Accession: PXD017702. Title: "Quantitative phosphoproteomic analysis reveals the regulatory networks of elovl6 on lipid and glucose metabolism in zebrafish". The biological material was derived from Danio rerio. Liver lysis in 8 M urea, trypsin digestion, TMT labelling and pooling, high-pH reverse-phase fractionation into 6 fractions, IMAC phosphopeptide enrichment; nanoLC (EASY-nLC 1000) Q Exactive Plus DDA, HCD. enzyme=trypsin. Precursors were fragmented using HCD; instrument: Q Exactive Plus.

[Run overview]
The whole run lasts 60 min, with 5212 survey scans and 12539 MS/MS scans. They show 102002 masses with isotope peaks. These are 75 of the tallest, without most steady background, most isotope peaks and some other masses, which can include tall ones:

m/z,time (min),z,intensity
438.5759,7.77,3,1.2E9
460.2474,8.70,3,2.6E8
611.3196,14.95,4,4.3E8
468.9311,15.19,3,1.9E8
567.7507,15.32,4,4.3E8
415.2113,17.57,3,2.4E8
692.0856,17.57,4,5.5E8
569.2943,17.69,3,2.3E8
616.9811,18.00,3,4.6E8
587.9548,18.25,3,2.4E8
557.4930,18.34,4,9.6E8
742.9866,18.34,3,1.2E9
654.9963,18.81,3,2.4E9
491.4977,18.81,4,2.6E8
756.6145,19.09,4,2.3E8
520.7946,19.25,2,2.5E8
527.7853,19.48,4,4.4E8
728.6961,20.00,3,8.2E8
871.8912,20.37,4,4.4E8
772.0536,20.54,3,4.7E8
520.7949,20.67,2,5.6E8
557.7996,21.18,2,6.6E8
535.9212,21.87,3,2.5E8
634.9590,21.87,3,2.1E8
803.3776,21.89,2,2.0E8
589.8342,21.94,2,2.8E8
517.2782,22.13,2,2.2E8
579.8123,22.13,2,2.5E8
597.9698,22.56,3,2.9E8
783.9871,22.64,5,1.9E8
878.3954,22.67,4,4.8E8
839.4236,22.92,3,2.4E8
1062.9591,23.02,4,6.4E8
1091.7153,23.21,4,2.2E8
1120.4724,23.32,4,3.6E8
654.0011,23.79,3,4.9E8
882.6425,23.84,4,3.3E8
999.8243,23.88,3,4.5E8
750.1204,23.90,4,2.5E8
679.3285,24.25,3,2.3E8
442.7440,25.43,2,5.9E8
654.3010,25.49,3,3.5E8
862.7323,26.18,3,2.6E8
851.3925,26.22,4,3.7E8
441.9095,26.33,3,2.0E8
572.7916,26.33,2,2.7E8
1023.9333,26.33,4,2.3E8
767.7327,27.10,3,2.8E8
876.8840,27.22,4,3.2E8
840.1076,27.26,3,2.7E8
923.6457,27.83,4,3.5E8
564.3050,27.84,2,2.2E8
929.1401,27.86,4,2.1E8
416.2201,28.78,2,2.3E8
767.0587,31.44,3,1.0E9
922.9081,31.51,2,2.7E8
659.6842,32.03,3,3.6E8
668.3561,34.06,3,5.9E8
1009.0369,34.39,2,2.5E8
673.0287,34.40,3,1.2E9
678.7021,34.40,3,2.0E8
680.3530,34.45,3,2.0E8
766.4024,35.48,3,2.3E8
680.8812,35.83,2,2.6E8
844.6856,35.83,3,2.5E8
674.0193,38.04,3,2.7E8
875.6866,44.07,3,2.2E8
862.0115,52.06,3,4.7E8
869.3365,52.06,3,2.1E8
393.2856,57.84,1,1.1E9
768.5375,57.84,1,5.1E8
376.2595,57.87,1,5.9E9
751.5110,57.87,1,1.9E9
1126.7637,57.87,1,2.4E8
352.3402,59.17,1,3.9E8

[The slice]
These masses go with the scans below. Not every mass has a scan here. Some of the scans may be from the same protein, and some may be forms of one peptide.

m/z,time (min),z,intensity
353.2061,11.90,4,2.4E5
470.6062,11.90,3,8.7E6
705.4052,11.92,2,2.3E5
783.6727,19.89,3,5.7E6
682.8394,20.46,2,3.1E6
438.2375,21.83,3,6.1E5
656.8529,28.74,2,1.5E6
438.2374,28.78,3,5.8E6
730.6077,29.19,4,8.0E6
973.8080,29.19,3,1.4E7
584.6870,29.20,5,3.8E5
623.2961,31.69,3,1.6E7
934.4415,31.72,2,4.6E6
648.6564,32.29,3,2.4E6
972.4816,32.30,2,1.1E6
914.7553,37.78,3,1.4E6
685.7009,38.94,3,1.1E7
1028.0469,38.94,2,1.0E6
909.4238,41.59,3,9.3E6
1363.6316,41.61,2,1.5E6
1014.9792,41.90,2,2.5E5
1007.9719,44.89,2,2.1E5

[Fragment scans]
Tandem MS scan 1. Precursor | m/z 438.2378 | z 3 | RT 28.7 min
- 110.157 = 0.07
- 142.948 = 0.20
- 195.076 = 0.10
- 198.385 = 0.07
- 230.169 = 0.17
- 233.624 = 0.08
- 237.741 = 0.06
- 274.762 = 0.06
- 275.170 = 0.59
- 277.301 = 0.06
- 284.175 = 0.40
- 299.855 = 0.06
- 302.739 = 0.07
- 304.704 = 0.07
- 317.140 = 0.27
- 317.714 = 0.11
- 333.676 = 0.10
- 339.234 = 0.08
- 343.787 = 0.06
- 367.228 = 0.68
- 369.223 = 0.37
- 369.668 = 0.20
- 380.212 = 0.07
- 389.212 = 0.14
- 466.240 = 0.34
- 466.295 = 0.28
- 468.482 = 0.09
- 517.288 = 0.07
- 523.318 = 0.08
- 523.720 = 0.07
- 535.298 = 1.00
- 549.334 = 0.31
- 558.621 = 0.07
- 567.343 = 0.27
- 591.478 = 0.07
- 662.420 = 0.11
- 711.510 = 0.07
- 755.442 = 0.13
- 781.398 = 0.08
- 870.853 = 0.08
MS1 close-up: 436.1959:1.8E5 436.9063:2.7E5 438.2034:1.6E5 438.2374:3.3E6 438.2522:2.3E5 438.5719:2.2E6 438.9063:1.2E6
Annotated peaks: 369.223 y3 +PPR, 317.140 y5²⁺ +PS(ph), 367.228 b1 +(tmt)-H, 466.295 b2 +V, 567.343 b3 +T, 284.175 b3²⁺, 535.298 y5-H3PO4, 549.334 b3-H2O, 275.170 b3-H2O²⁺, 662.420 b4-H2O, 339.234 a1, 230.169 whole tag
Call: (tmt)-HVTLPS(ph)PPR - 98%

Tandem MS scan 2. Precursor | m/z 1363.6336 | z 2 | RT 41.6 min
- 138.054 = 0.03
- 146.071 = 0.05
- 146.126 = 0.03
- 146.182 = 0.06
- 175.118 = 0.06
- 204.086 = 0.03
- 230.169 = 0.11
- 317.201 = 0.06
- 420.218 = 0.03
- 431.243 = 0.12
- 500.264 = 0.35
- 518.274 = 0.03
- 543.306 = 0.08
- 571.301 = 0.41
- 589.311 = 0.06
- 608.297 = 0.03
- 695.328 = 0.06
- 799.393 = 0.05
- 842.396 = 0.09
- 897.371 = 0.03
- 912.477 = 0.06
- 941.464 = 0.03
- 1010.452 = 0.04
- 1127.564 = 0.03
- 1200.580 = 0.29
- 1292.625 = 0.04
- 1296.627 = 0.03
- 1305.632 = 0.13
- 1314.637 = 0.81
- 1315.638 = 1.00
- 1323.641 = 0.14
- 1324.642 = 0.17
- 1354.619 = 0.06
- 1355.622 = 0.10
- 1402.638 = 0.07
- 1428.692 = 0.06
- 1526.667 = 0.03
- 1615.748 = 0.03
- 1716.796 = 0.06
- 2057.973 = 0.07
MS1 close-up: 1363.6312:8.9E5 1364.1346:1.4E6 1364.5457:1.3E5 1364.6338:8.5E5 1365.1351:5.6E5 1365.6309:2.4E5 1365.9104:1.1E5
Annotated peaks: 175.118 y1 +R, 420.218 y4 +SSA, 608.297 y6 +ST, 695.328 y7 +S, 842.396 y8 +F, 941.464 y9 +V, 1200.580 y12 +GTT, 1402.638 y14 +SD, 1615.748 y16 +NV, 1716.796 y17 +T, 2057.973 y20 +PMI, 317.201 b1 +(tmt)-S, 431.243 b2 +N, 897.371 b6, 1010.452 b7 +I, 1526.667 b12, 500.264 b3-H3PO4, 571.301 b4-H3PO4, 799.393 b6-H3PO4, 912.477 b7-H3PO4, 1127.564 b9-H3PO4, 1428.692 b12-H3PO4, 1314.637 p-H3PO4²⁺, 1354.619 p-H2O²⁺, 230.169 whole tag
Call: (tmt)-SNS(ph)APMITNVSDGTTVFSSTSSAR - 99%

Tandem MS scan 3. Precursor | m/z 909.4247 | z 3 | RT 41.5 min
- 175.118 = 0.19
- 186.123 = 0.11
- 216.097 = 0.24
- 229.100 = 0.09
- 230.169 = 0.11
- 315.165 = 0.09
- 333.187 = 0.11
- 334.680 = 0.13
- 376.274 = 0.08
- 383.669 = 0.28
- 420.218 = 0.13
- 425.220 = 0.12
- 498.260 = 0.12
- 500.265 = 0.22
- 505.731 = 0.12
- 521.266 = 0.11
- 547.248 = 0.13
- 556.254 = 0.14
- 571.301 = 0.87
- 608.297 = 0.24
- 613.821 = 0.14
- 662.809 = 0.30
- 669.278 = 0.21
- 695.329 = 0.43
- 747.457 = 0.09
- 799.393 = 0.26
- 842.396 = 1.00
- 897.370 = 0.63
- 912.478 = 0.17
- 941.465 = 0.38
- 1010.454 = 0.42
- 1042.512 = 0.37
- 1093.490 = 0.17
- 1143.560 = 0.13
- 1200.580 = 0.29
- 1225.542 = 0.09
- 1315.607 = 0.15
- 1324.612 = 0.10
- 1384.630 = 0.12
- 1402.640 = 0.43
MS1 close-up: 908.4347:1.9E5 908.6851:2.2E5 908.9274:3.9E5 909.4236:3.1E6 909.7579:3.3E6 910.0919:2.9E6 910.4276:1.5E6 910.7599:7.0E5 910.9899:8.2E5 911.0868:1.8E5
The same neutral mass as scan 2, at another charge and at about the same time. The peaks in common include that scan's y1, y4, y6, y7, y8, y9, y12 and y14.
Annotated peaks: 175.118 y1 +R, 333.187 y3 +SA, 420.218 y4 +S, 521.266 y5 +T, 608.297 y6 +S, 695.329 y7 +S, 842.396 y8 +F, 941.465 y9 +V, 1042.512 y10 +T, 1143.560 y11 +T, 1200.580 y12 +G, 1315.607 y13 +D, 1402.640 y14 +S, 669.278 b4, 897.370 b6 +PM, 1010.454 b7 +I, 1225.542 b9 +TN, 1324.612 b10 +V, 1384.630 y14-H2O, 500.265 b3-H3PO4, 571.301 b4-H3PO4, 799.393 b6-H3PO4, 912.478 b7-H3PO4, 1093.490 b8-H2O, 216.097 int(TN), 229.100 int(PM), 315.165 int(TNV), 230.169 whole tag
Call: (tmt)-SNS(ph)APMITNVSDGTTVFSSTSSAR - 60%; (tmt)-S(ph)NSAPMITNVSDGTTVFSSTSSAR - 35%

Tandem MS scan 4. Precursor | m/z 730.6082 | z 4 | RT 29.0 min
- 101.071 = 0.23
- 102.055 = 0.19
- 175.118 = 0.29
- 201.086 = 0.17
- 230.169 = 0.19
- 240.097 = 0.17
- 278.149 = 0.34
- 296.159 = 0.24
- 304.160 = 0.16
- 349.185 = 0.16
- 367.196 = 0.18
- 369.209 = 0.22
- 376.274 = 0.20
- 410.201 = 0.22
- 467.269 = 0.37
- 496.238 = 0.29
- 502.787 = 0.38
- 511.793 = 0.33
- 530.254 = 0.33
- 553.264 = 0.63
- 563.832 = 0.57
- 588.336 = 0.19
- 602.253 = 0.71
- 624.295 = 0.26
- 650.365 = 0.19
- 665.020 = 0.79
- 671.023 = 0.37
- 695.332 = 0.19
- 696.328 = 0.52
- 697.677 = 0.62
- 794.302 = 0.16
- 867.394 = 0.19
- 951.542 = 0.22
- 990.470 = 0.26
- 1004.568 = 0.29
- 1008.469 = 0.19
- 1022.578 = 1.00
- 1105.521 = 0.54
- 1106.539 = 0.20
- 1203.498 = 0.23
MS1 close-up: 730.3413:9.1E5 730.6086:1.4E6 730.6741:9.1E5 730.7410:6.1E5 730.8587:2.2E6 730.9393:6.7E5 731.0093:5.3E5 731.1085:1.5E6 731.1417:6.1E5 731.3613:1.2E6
Annotated peaks: 175.118 y1 +R, 304.160 y2 +E, 530.254 y4 +PE, 794.302 y6 +PS(ph), 1203.498 y10, 602.253 y10²⁺, 369.209 b4²⁺, 951.542 b6 +LT, 1022.578 b7 +A, 511.793 b7²⁺, 696.328 y6-H3PO4, 1008.469 y9-H3PO4, 1105.521 y10-H3PO4, 553.264 y10-H3PO4²⁺, 467.269 b6-H2O²⁺, 1004.568 b7-H2O, 502.787 b7-H2O²⁺, 650.365 b10-H2O²⁺, 201.086 int(AE), 278.149 int(PPT-H2O), 296.159 int(PPT), 367.196 int(TAPP), 410.201 int(PPSQ), 496.238 int(PPTAE), 624.295 int(PPTAEQ), 101.071 imm(Q), 102.055 imm(E), 230.169 whole tag
Call: (tmt)-LHQELTAPPTAEQAPPSQPS(ph)PEER - 90%

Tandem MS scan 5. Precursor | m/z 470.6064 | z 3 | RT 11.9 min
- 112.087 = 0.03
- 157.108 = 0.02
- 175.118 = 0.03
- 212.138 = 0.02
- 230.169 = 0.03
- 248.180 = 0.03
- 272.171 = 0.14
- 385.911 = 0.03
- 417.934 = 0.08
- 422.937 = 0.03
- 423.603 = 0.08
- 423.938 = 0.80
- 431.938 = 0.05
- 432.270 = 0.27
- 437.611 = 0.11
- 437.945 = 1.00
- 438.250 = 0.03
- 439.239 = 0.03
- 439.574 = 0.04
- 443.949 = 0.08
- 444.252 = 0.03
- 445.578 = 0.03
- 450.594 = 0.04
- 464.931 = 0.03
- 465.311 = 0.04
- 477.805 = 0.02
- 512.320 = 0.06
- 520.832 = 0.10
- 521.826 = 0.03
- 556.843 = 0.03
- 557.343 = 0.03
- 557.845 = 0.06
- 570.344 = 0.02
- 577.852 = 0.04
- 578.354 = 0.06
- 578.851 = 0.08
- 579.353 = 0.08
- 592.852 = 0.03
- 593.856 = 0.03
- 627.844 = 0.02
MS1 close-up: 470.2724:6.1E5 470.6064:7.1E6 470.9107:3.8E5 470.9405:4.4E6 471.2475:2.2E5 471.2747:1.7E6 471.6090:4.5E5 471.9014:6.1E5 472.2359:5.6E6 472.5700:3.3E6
Annotated peaks: 175.118 y1 +R, 272.171 y2 +P, 157.108 y1-H2O, 477.805 b4-NH3²⁺, 520.832 b5-H3PO4²⁺, 437.945 p-H3PO4³⁺, 464.931 p-NH3³⁺, 112.087 imm(R-NH3), 230.169 whole tag
Call: (tmt)-EVK(tmt)RS(ph)PR - 90%

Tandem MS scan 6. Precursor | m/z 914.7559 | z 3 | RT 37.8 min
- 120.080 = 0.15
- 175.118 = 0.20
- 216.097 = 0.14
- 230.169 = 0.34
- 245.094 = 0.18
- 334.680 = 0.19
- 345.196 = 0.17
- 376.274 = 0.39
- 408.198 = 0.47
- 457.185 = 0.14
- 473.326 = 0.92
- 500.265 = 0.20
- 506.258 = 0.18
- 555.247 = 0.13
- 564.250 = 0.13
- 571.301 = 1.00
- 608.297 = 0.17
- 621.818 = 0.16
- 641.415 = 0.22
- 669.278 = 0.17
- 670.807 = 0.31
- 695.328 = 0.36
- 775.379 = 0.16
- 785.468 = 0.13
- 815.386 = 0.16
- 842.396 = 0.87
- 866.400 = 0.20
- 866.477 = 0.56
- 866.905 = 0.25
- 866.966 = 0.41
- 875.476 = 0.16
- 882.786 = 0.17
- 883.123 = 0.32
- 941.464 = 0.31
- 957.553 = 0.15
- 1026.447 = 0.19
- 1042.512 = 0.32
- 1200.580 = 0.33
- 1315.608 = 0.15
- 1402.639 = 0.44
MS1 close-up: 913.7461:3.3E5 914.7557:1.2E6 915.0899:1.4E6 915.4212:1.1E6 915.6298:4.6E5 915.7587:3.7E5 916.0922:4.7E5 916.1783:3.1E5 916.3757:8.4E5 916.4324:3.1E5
Compared with scan 2, the neutral mass is about 15.99 Da heavier. Recurring here: that scan's y1, y6, y7, y8, y9, y12 and y14. Moved by the same mass: that scan's b7 to 1026.447.
Annotated peaks: 175.118 y1 +R, 608.297 y6, 695.328 y7 +S, 842.396 y8 +F, 941.464 y9 +V, 1042.512 y10 +T, 1200.580 y12 +GT, 1315.608 y13 +D, 1402.639 y14 +S, 669.278 b4, 1026.447 b7 +PM(ox)I, 500.265 b3-H3PO4, 571.301 b4-H3PO4, 815.386 b6-H3PO4, 216.097 int(TN), 245.094 int(PM(ox)), 120.080 imm(F), 230.169 whole tag
Call: (tmt)-SNS(ph)APM(ox)ITNVSDGTTVFSSTSSAR - 65%; (tmt)-S(ph)NSAPM(ox)ITNVSDGTTVFSSTSSAR - 35%

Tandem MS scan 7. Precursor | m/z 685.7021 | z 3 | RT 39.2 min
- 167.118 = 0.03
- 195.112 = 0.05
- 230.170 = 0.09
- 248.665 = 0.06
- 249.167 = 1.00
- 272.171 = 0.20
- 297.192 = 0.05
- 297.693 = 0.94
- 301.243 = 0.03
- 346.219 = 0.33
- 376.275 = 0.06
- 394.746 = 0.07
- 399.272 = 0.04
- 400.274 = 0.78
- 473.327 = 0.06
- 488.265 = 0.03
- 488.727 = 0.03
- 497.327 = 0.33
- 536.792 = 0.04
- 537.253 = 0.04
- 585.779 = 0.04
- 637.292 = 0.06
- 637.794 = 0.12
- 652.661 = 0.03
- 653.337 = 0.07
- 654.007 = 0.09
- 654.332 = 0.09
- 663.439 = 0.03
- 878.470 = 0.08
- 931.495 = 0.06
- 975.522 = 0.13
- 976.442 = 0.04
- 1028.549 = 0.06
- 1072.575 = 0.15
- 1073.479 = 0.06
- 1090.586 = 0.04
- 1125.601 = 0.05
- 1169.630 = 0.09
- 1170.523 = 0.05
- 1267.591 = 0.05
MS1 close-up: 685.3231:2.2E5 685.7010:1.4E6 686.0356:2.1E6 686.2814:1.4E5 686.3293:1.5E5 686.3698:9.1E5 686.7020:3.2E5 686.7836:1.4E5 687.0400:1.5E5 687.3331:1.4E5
Annotated peaks: 272.171 y2 +PR, 976.442 y8, 488.727 y8²⁺, 537.253 y9²⁺ +P, 585.779 y10²⁺ +P, 400.274 b2 +(tmt)-VA, 497.327 b3 +P, 878.470 y8-H3PO4, 975.522 y9-H3PO4, 488.265 y9-H3PO4²⁺, 1072.575 y10-H3PO4, 536.792 y10-H3PO4²⁺, 1169.630 y11-H3PO4, 301.243 a1, 230.170 whole tag
Call: (tmt)-VAPPPPPPPPPLETS(ph)PR - 85%; (tmt)-VAPPPPPPPPPLET(ph)SPR - 5%

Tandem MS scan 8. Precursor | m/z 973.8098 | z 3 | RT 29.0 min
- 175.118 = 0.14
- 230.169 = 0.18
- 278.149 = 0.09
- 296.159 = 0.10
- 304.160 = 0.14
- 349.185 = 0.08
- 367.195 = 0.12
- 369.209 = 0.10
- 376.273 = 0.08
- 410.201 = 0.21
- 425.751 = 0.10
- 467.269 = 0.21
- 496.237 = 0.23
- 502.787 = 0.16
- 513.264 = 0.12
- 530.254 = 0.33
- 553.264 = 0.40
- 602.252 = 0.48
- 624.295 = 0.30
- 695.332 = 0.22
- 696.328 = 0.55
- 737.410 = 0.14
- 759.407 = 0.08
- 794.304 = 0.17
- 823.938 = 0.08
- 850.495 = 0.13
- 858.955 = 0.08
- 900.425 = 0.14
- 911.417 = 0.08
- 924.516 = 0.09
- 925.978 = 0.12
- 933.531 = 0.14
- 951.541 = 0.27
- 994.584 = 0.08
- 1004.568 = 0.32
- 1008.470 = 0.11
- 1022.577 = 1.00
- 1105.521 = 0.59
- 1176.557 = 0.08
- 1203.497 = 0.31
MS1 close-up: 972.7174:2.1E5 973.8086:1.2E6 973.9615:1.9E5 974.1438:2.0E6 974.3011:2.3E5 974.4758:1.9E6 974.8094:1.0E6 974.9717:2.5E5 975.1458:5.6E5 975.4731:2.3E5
Same neutral mass as scan 4, at another charge and at about the same time. The peaks in common include that scan's b6, b7, y1, y2, y4, y6, y10 and y10²⁺.
Annotated peaks: 175.118 y1 +R, 304.160 y2 +E, 530.254 y4 +PE, 794.304 y6 +PS(ph), 1203.497 y10, 602.252 y10²⁺, 737.410 b4, 369.209 b4²⁺, 850.495 b5 +L, 425.751 b5²⁺, 951.541 b6 +T, 1022.577 b7 +A, 759.407 b12²⁺, 858.955 b14²⁺ +QA, 696.328 y6-H3PO4, 911.417 y8-H3PO4, 1008.470 y9-H3PO4, 1105.521 y10-H3PO4, 553.264 y10-H3PO4²⁺, 1176.557 y11-H3PO4, 900.425 y17-H3PO4²⁺, 933.531 b6-H2O, 467.269 b6-H2O²⁺, 1004.568 b7-H2O, 502.787 b7-H2O²⁺, 994.584 a7, 278.149 int(PPT-H2O), 296.159 int(PPT), 367.195 int(TAPP), 410.201 int(PPSQ), 496.237 int(PPTAE), 624.295 int(PPTAEQ), 230.169 whole tag
Call: (tmt)-LHQELTAPPTAEQAPPSQPS(ph)PEER - 99%

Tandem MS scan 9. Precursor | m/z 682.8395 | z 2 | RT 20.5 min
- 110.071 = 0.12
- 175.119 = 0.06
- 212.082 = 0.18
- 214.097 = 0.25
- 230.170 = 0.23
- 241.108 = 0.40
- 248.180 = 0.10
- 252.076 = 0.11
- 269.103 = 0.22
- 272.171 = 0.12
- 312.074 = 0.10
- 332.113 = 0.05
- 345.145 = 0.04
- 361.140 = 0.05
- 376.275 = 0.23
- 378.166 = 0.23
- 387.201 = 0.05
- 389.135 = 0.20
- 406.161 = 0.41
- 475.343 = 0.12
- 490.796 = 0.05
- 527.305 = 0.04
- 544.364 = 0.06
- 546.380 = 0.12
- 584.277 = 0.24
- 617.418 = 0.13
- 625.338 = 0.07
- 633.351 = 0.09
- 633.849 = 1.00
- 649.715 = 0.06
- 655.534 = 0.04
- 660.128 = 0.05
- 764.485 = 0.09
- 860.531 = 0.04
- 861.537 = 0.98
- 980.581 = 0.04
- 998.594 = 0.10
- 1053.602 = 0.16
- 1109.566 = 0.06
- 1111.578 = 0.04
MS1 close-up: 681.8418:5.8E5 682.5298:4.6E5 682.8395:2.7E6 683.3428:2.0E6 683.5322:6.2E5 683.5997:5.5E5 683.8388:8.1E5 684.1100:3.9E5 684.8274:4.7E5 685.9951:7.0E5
Annotated peaks: no ion series assigned
Call: not identified

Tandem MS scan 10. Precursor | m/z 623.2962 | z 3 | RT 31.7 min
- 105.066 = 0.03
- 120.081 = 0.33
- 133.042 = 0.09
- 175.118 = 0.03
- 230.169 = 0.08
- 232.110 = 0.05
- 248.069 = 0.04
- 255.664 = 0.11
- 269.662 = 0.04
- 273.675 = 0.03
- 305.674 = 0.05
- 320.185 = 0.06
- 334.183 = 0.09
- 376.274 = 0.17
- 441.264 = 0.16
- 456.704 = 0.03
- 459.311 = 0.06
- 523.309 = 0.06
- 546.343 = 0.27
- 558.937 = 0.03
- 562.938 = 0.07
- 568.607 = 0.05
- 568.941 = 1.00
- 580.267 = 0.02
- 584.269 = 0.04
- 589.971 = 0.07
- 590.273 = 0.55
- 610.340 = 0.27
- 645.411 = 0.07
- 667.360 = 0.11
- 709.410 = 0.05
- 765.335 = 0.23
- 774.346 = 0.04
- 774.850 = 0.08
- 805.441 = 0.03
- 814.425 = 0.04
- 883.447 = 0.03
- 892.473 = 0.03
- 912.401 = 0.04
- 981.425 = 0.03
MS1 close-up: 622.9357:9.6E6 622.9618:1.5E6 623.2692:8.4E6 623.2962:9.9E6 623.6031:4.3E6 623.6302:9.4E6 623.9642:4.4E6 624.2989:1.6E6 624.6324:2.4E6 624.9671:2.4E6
Annotated peaks: 376.274 y1 +K(tmt), 523.309 y2 +M(ox), 610.340 y3 +S, 305.674 y3²⁺, 709.410 y4 +V, 765.335 b5, 912.401 b6 +F, 459.311 y2-CH4SO, 546.343 y3-CH4SO, 273.675 y3-CH4SO²⁺, 645.411 y4-CH4SO, 805.441 y5-CH4SO, 892.473 y6-CH4SO, 441.264 b3-H3PO4, 667.360 b5-H3PO4, 814.425 b6-H3PO4, 981.425 b7-H2O, 120.081 imm(F), 133.042 imm(C(cam)), 230.169 whole tag
Call: (tmt)-AAS(ph)PEFSC(cam)VSM(ox)K(tmt) - 99%

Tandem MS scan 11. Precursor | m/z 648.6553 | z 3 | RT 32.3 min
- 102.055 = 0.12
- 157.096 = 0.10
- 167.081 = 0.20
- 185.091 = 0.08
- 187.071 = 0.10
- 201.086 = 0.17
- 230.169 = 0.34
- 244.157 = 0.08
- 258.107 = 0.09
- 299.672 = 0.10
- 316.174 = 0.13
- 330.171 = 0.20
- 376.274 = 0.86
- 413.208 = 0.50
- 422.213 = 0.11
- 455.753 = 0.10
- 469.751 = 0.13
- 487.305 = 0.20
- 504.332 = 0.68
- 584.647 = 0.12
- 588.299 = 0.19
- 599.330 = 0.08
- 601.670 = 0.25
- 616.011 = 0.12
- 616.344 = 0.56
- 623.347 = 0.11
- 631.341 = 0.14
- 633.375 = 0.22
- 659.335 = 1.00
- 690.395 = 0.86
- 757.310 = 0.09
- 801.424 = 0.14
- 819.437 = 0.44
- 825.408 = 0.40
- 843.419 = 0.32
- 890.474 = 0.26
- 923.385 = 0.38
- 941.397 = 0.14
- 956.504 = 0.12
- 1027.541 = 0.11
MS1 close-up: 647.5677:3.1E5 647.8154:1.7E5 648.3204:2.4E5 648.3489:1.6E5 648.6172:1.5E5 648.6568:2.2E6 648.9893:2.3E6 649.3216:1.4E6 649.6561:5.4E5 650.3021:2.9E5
Annotated peaks: 376.274 y1 +K(tmt), 504.332 y2 +Q, 633.375 y3 +E, 690.395 y4 +G, 819.437 y5 +E, 890.474 y6 +A, 757.310 b5, 941.397 b7 +PS, 487.305 y2-NH3, 244.157 y2-NH3²⁺, 616.344 y3-NH3, 801.424 y5-H2O, 588.299 b4-H3PO4, 659.335 b5-H3PO4, 843.419 b7-H3PO4, 923.385 b7-H2O, 956.504 b8-H3PO4, 1027.541 b9-H3PO4, 157.096 int(PS-CO), 167.081 int(PS-H2O), 185.091 int(PS), 187.071 int(EG), 201.086 int(AE), 258.107 int(EQ), 102.055 imm(E), 230.169 whole tag
Call: (tmt)-MTGS(ph)APSLAEGEQK(tmt) - 85%; (tmt)-MT(ph)GSAPSLAEGEQK(tmt) - 15%

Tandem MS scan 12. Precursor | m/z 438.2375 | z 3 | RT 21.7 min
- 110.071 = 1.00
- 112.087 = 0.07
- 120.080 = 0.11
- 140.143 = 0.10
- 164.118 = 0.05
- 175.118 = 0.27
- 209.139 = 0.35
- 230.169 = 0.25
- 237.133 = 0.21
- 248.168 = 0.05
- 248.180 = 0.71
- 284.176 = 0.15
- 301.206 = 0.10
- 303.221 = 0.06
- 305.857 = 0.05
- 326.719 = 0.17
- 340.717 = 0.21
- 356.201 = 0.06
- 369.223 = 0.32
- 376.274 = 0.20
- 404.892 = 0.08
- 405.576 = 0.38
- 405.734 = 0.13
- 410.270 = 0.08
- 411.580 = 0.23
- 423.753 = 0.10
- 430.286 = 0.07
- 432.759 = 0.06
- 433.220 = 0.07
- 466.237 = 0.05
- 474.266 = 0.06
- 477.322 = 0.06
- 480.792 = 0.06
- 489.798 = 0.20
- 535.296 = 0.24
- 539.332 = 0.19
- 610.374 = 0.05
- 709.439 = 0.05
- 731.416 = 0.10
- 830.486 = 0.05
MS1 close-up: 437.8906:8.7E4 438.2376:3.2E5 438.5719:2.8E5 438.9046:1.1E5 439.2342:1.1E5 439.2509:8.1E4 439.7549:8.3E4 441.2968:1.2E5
Annotated peaks: 175.118 y1 +R, 369.223 y3 +PP, 284.176 b3²⁺ +(tmt)-HVT, 340.717 b4²⁺ +L, 535.296 y5-H3PO4, 423.753 b6-H3PO4²⁺, 405.576 p-H3PO4³⁺, 110.071 imm(H), 112.087 imm(R-NH3), 230.169 whole tag
Call: (tmt)-HVTLPS(ph)PPR - 90%

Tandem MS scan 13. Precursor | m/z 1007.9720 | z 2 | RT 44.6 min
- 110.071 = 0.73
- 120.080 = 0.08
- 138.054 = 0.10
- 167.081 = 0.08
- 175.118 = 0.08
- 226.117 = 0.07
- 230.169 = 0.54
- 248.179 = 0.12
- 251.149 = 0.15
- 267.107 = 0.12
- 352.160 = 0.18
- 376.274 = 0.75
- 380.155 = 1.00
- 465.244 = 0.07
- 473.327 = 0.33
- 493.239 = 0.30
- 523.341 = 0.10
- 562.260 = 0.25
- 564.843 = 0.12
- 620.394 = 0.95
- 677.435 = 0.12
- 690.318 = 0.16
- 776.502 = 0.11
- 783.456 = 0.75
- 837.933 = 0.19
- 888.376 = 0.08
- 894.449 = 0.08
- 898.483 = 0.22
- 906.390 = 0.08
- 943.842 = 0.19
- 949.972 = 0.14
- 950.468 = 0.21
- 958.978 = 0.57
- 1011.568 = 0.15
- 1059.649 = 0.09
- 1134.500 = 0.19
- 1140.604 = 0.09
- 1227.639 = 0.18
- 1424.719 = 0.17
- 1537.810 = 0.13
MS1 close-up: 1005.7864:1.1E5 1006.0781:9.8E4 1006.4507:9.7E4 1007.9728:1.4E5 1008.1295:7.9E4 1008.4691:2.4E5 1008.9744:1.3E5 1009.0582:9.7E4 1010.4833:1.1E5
Annotated peaks: 376.274 y1 +K(tmt), 523.341 y2 +F, 620.394 y3 +P, 783.456 y4 +Y, 898.483 y5 +D, 1011.568 y6 +L, 1140.604 y7 +E, 1227.639 y8 +S, 380.155 b3 +(ac)-AEH, 493.239 b4 +L, 1424.719 y10-H3PO4, 1537.810 y11-H3PO4, 837.933 y12-H3PO4²⁺, 562.260 b5-H3PO4, 690.318 b6-H3PO4, 906.390 b8-H3PO4, 1134.500 b10-H3PO4, 352.160 a3, 465.244 a4, 958.978 p-H3PO4²⁺, 251.149 int(HL), 267.107 int(EH), 110.071 imm(H), 120.080 imm(F), 230.169 whole tag
Call: (ac)-AEHLS(ph)QSELDYPFK(tmt) - 95%

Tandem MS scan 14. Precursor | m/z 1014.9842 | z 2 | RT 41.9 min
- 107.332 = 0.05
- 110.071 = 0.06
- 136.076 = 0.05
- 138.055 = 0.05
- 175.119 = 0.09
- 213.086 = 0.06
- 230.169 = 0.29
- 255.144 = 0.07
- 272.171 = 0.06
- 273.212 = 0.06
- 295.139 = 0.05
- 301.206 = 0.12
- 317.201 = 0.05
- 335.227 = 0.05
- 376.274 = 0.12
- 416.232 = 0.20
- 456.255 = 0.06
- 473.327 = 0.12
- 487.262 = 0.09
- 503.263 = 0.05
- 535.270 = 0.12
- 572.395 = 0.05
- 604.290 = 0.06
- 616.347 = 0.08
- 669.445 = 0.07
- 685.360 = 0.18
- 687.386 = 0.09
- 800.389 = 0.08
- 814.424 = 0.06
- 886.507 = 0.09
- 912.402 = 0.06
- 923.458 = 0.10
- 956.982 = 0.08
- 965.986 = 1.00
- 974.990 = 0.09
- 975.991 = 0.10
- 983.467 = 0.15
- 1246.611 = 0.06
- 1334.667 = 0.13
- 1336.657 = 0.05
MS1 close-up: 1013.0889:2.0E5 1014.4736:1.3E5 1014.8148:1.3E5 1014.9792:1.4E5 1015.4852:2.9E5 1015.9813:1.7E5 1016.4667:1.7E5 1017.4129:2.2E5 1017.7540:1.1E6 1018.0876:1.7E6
Annotated peaks: 175.119 y1 +R, 272.171 y2 +P, 456.255 y4 +PS, 685.360 y6 +TQ, 800.389 y7 +D, 301.206 b1 +(tmt)-A, 416.232 b2 +D, 503.263 b3 +S, 616.347 b4 +L, 687.386 b5 +A, 255.144 y2-NH3, 1246.611 b10-H3PO4, 273.212 a1, 965.986 p-H3PO4²⁺, 230.169 whole tag
Call: (tmt)-ADSLAFS(ph)LN(deam)DTQPSPR - 65%; (tmt)-ADSLAFS(ph)LNDTQPSPR with an M+1 precursor - 25%

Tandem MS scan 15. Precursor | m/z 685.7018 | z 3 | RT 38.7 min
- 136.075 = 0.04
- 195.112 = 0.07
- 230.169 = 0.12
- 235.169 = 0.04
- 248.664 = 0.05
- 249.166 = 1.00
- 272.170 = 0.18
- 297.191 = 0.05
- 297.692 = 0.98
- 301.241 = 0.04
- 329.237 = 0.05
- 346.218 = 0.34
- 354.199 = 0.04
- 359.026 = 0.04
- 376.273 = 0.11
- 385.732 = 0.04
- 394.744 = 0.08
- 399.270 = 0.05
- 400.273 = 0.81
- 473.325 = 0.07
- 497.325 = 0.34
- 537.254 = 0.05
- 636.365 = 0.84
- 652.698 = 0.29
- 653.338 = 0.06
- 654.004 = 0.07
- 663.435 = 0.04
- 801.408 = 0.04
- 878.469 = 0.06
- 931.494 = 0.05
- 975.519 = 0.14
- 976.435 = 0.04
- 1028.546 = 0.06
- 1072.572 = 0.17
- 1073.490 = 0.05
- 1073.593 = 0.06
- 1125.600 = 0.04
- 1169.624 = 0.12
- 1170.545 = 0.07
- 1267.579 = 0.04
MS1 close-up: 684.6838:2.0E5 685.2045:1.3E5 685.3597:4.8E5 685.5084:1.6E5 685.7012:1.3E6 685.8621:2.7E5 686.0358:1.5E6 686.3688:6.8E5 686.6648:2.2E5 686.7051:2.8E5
Same precursor as scan 7. Shared peaks include that scan's b2, b3, y2, y8 and y9²⁺.
Annotated peaks: 272.170 y2 +PR, 976.435 y8, 1073.490 y9 +P, 537.254 y9²⁺, 1170.545 y10 +P, 329.237 b1 +(tmt)-V, 400.273 b2 +A, 497.325 b3 +P, 878.469 y8-H3PO4, 975.519 y9-H3PO4, 1072.572 y10-H3PO4, 1169.624 y11-H3PO4, 301.241 a1, 230.169 whole tag
Call: (tmt)-VAPPPPPPPPPLETS(ph)PR - 90%; (tmt)-VAPPPPPPPPPLET(ph)SPR - 5%

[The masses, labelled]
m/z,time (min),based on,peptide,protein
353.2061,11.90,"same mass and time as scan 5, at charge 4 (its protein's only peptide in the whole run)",(tmt)-EVK(tmt)RS(ph)PR,nadkb (rests on one peptide)
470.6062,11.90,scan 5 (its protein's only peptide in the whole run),(tmt)-EVK(tmt)RS(ph)PR,nadkb (rests on one peptide)
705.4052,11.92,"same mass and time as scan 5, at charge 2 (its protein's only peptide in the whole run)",(tmt)-EVK(tmt)RS(ph)PR,nadkb (rests on one peptide)
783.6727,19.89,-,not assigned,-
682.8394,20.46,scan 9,not assigned,-
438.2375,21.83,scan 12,(tmt)-HVTLPS(ph)PPR,ubr4
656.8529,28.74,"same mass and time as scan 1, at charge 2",(tmt)-HVTLPS(ph)PPR,ubr4
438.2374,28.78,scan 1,(tmt)-HVTLPS(ph)PPR,ubr4
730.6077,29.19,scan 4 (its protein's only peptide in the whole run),(tmt)-LHQELTAPPTAEQAPPSQPS(ph)PEER,ralbp1 (rests on one peptide)
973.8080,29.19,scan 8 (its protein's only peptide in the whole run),(tmt)-LHQELTAPPTAEQAPPSQPS(ph)PEER,ralbp1 (rests on one peptide)
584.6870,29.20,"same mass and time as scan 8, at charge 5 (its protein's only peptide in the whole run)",(tmt)-LHQELTAPPTAEQAPPSQPS(ph)PEER,ralbp1 (rests on one peptide)
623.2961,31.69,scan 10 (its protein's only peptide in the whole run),(tmt)-AAS(ph)PEFSC(cam)VSM(ox)K(tmt),Uncharacterized protein (A0AC58J4J4) (rests on one peptide)
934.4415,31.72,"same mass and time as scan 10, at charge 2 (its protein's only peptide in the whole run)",(tmt)-AAS(ph)PEFSC(cam)VSM(ox)K(tmt),Uncharacterized protein (A0AC58J4J4) (rests on one peptide)
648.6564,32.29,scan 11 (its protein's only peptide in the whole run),(tmt)-MTGS(ph)APSLAEGEQK(tmt) (site uncertain),ppfibp1a (rests on one peptide)
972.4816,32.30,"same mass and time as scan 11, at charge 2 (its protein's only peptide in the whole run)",(tmt)-MTGS(ph)APSLAEGEQK(tmt) (site uncertain),ppfibp1a (rests on one peptide)
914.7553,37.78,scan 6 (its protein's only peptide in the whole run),(tmt)-SNS(ph)APM(ox)ITNVSDGTTVFSSTSSAR (site uncertain),P2R1A-PPP2R2A-interacting phosphatase regulator 1 (A0A8M3AWQ6) (rests on one peptide)
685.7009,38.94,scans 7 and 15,(tmt)-VAPPPPPPPPPLETS(ph)PR (site uncertain),ubr4
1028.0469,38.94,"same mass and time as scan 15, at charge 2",(tmt)-VAPPPPPPPPPLETS(ph)PR (site uncertain),ubr4
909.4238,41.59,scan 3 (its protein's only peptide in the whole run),(tmt)-SNS(ph)APMITNVSDGTTVFSSTSSAR (site uncertain),P2R1A-PPP2R2A-interacting phosphatase regulator 1 (A0A8M3AWQ6) (rests on one peptide)
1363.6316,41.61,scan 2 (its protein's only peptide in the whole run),(tmt)-SNS(ph)APMITNVSDGTTVFSSTSSAR,P2R1A-PPP2R2A-interacting phosphatase regulator 1 (A0A8M3AWQ6) (rests on one peptide)
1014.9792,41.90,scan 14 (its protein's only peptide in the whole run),(tmt)-ADSLAFS(ph)LN(deam)DTQPSPR (uncertain),Uncharacterized protein isoform X1 (A0AC58ISR3) (rests on one peptide)
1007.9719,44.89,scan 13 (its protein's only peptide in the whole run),(ac)-AEHLS(ph)QSELDYPFK(tmt),asmt2 (rests on one peptide)

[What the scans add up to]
- Scans 1, 7, 12 and 15: 2 peptides of E3 ubiquitin-protein ligase UBR4 isoform X1 (ubr4, A0AC58IL79). These scans cover residues 651-667 and 2778-2786 of its 5240 residues.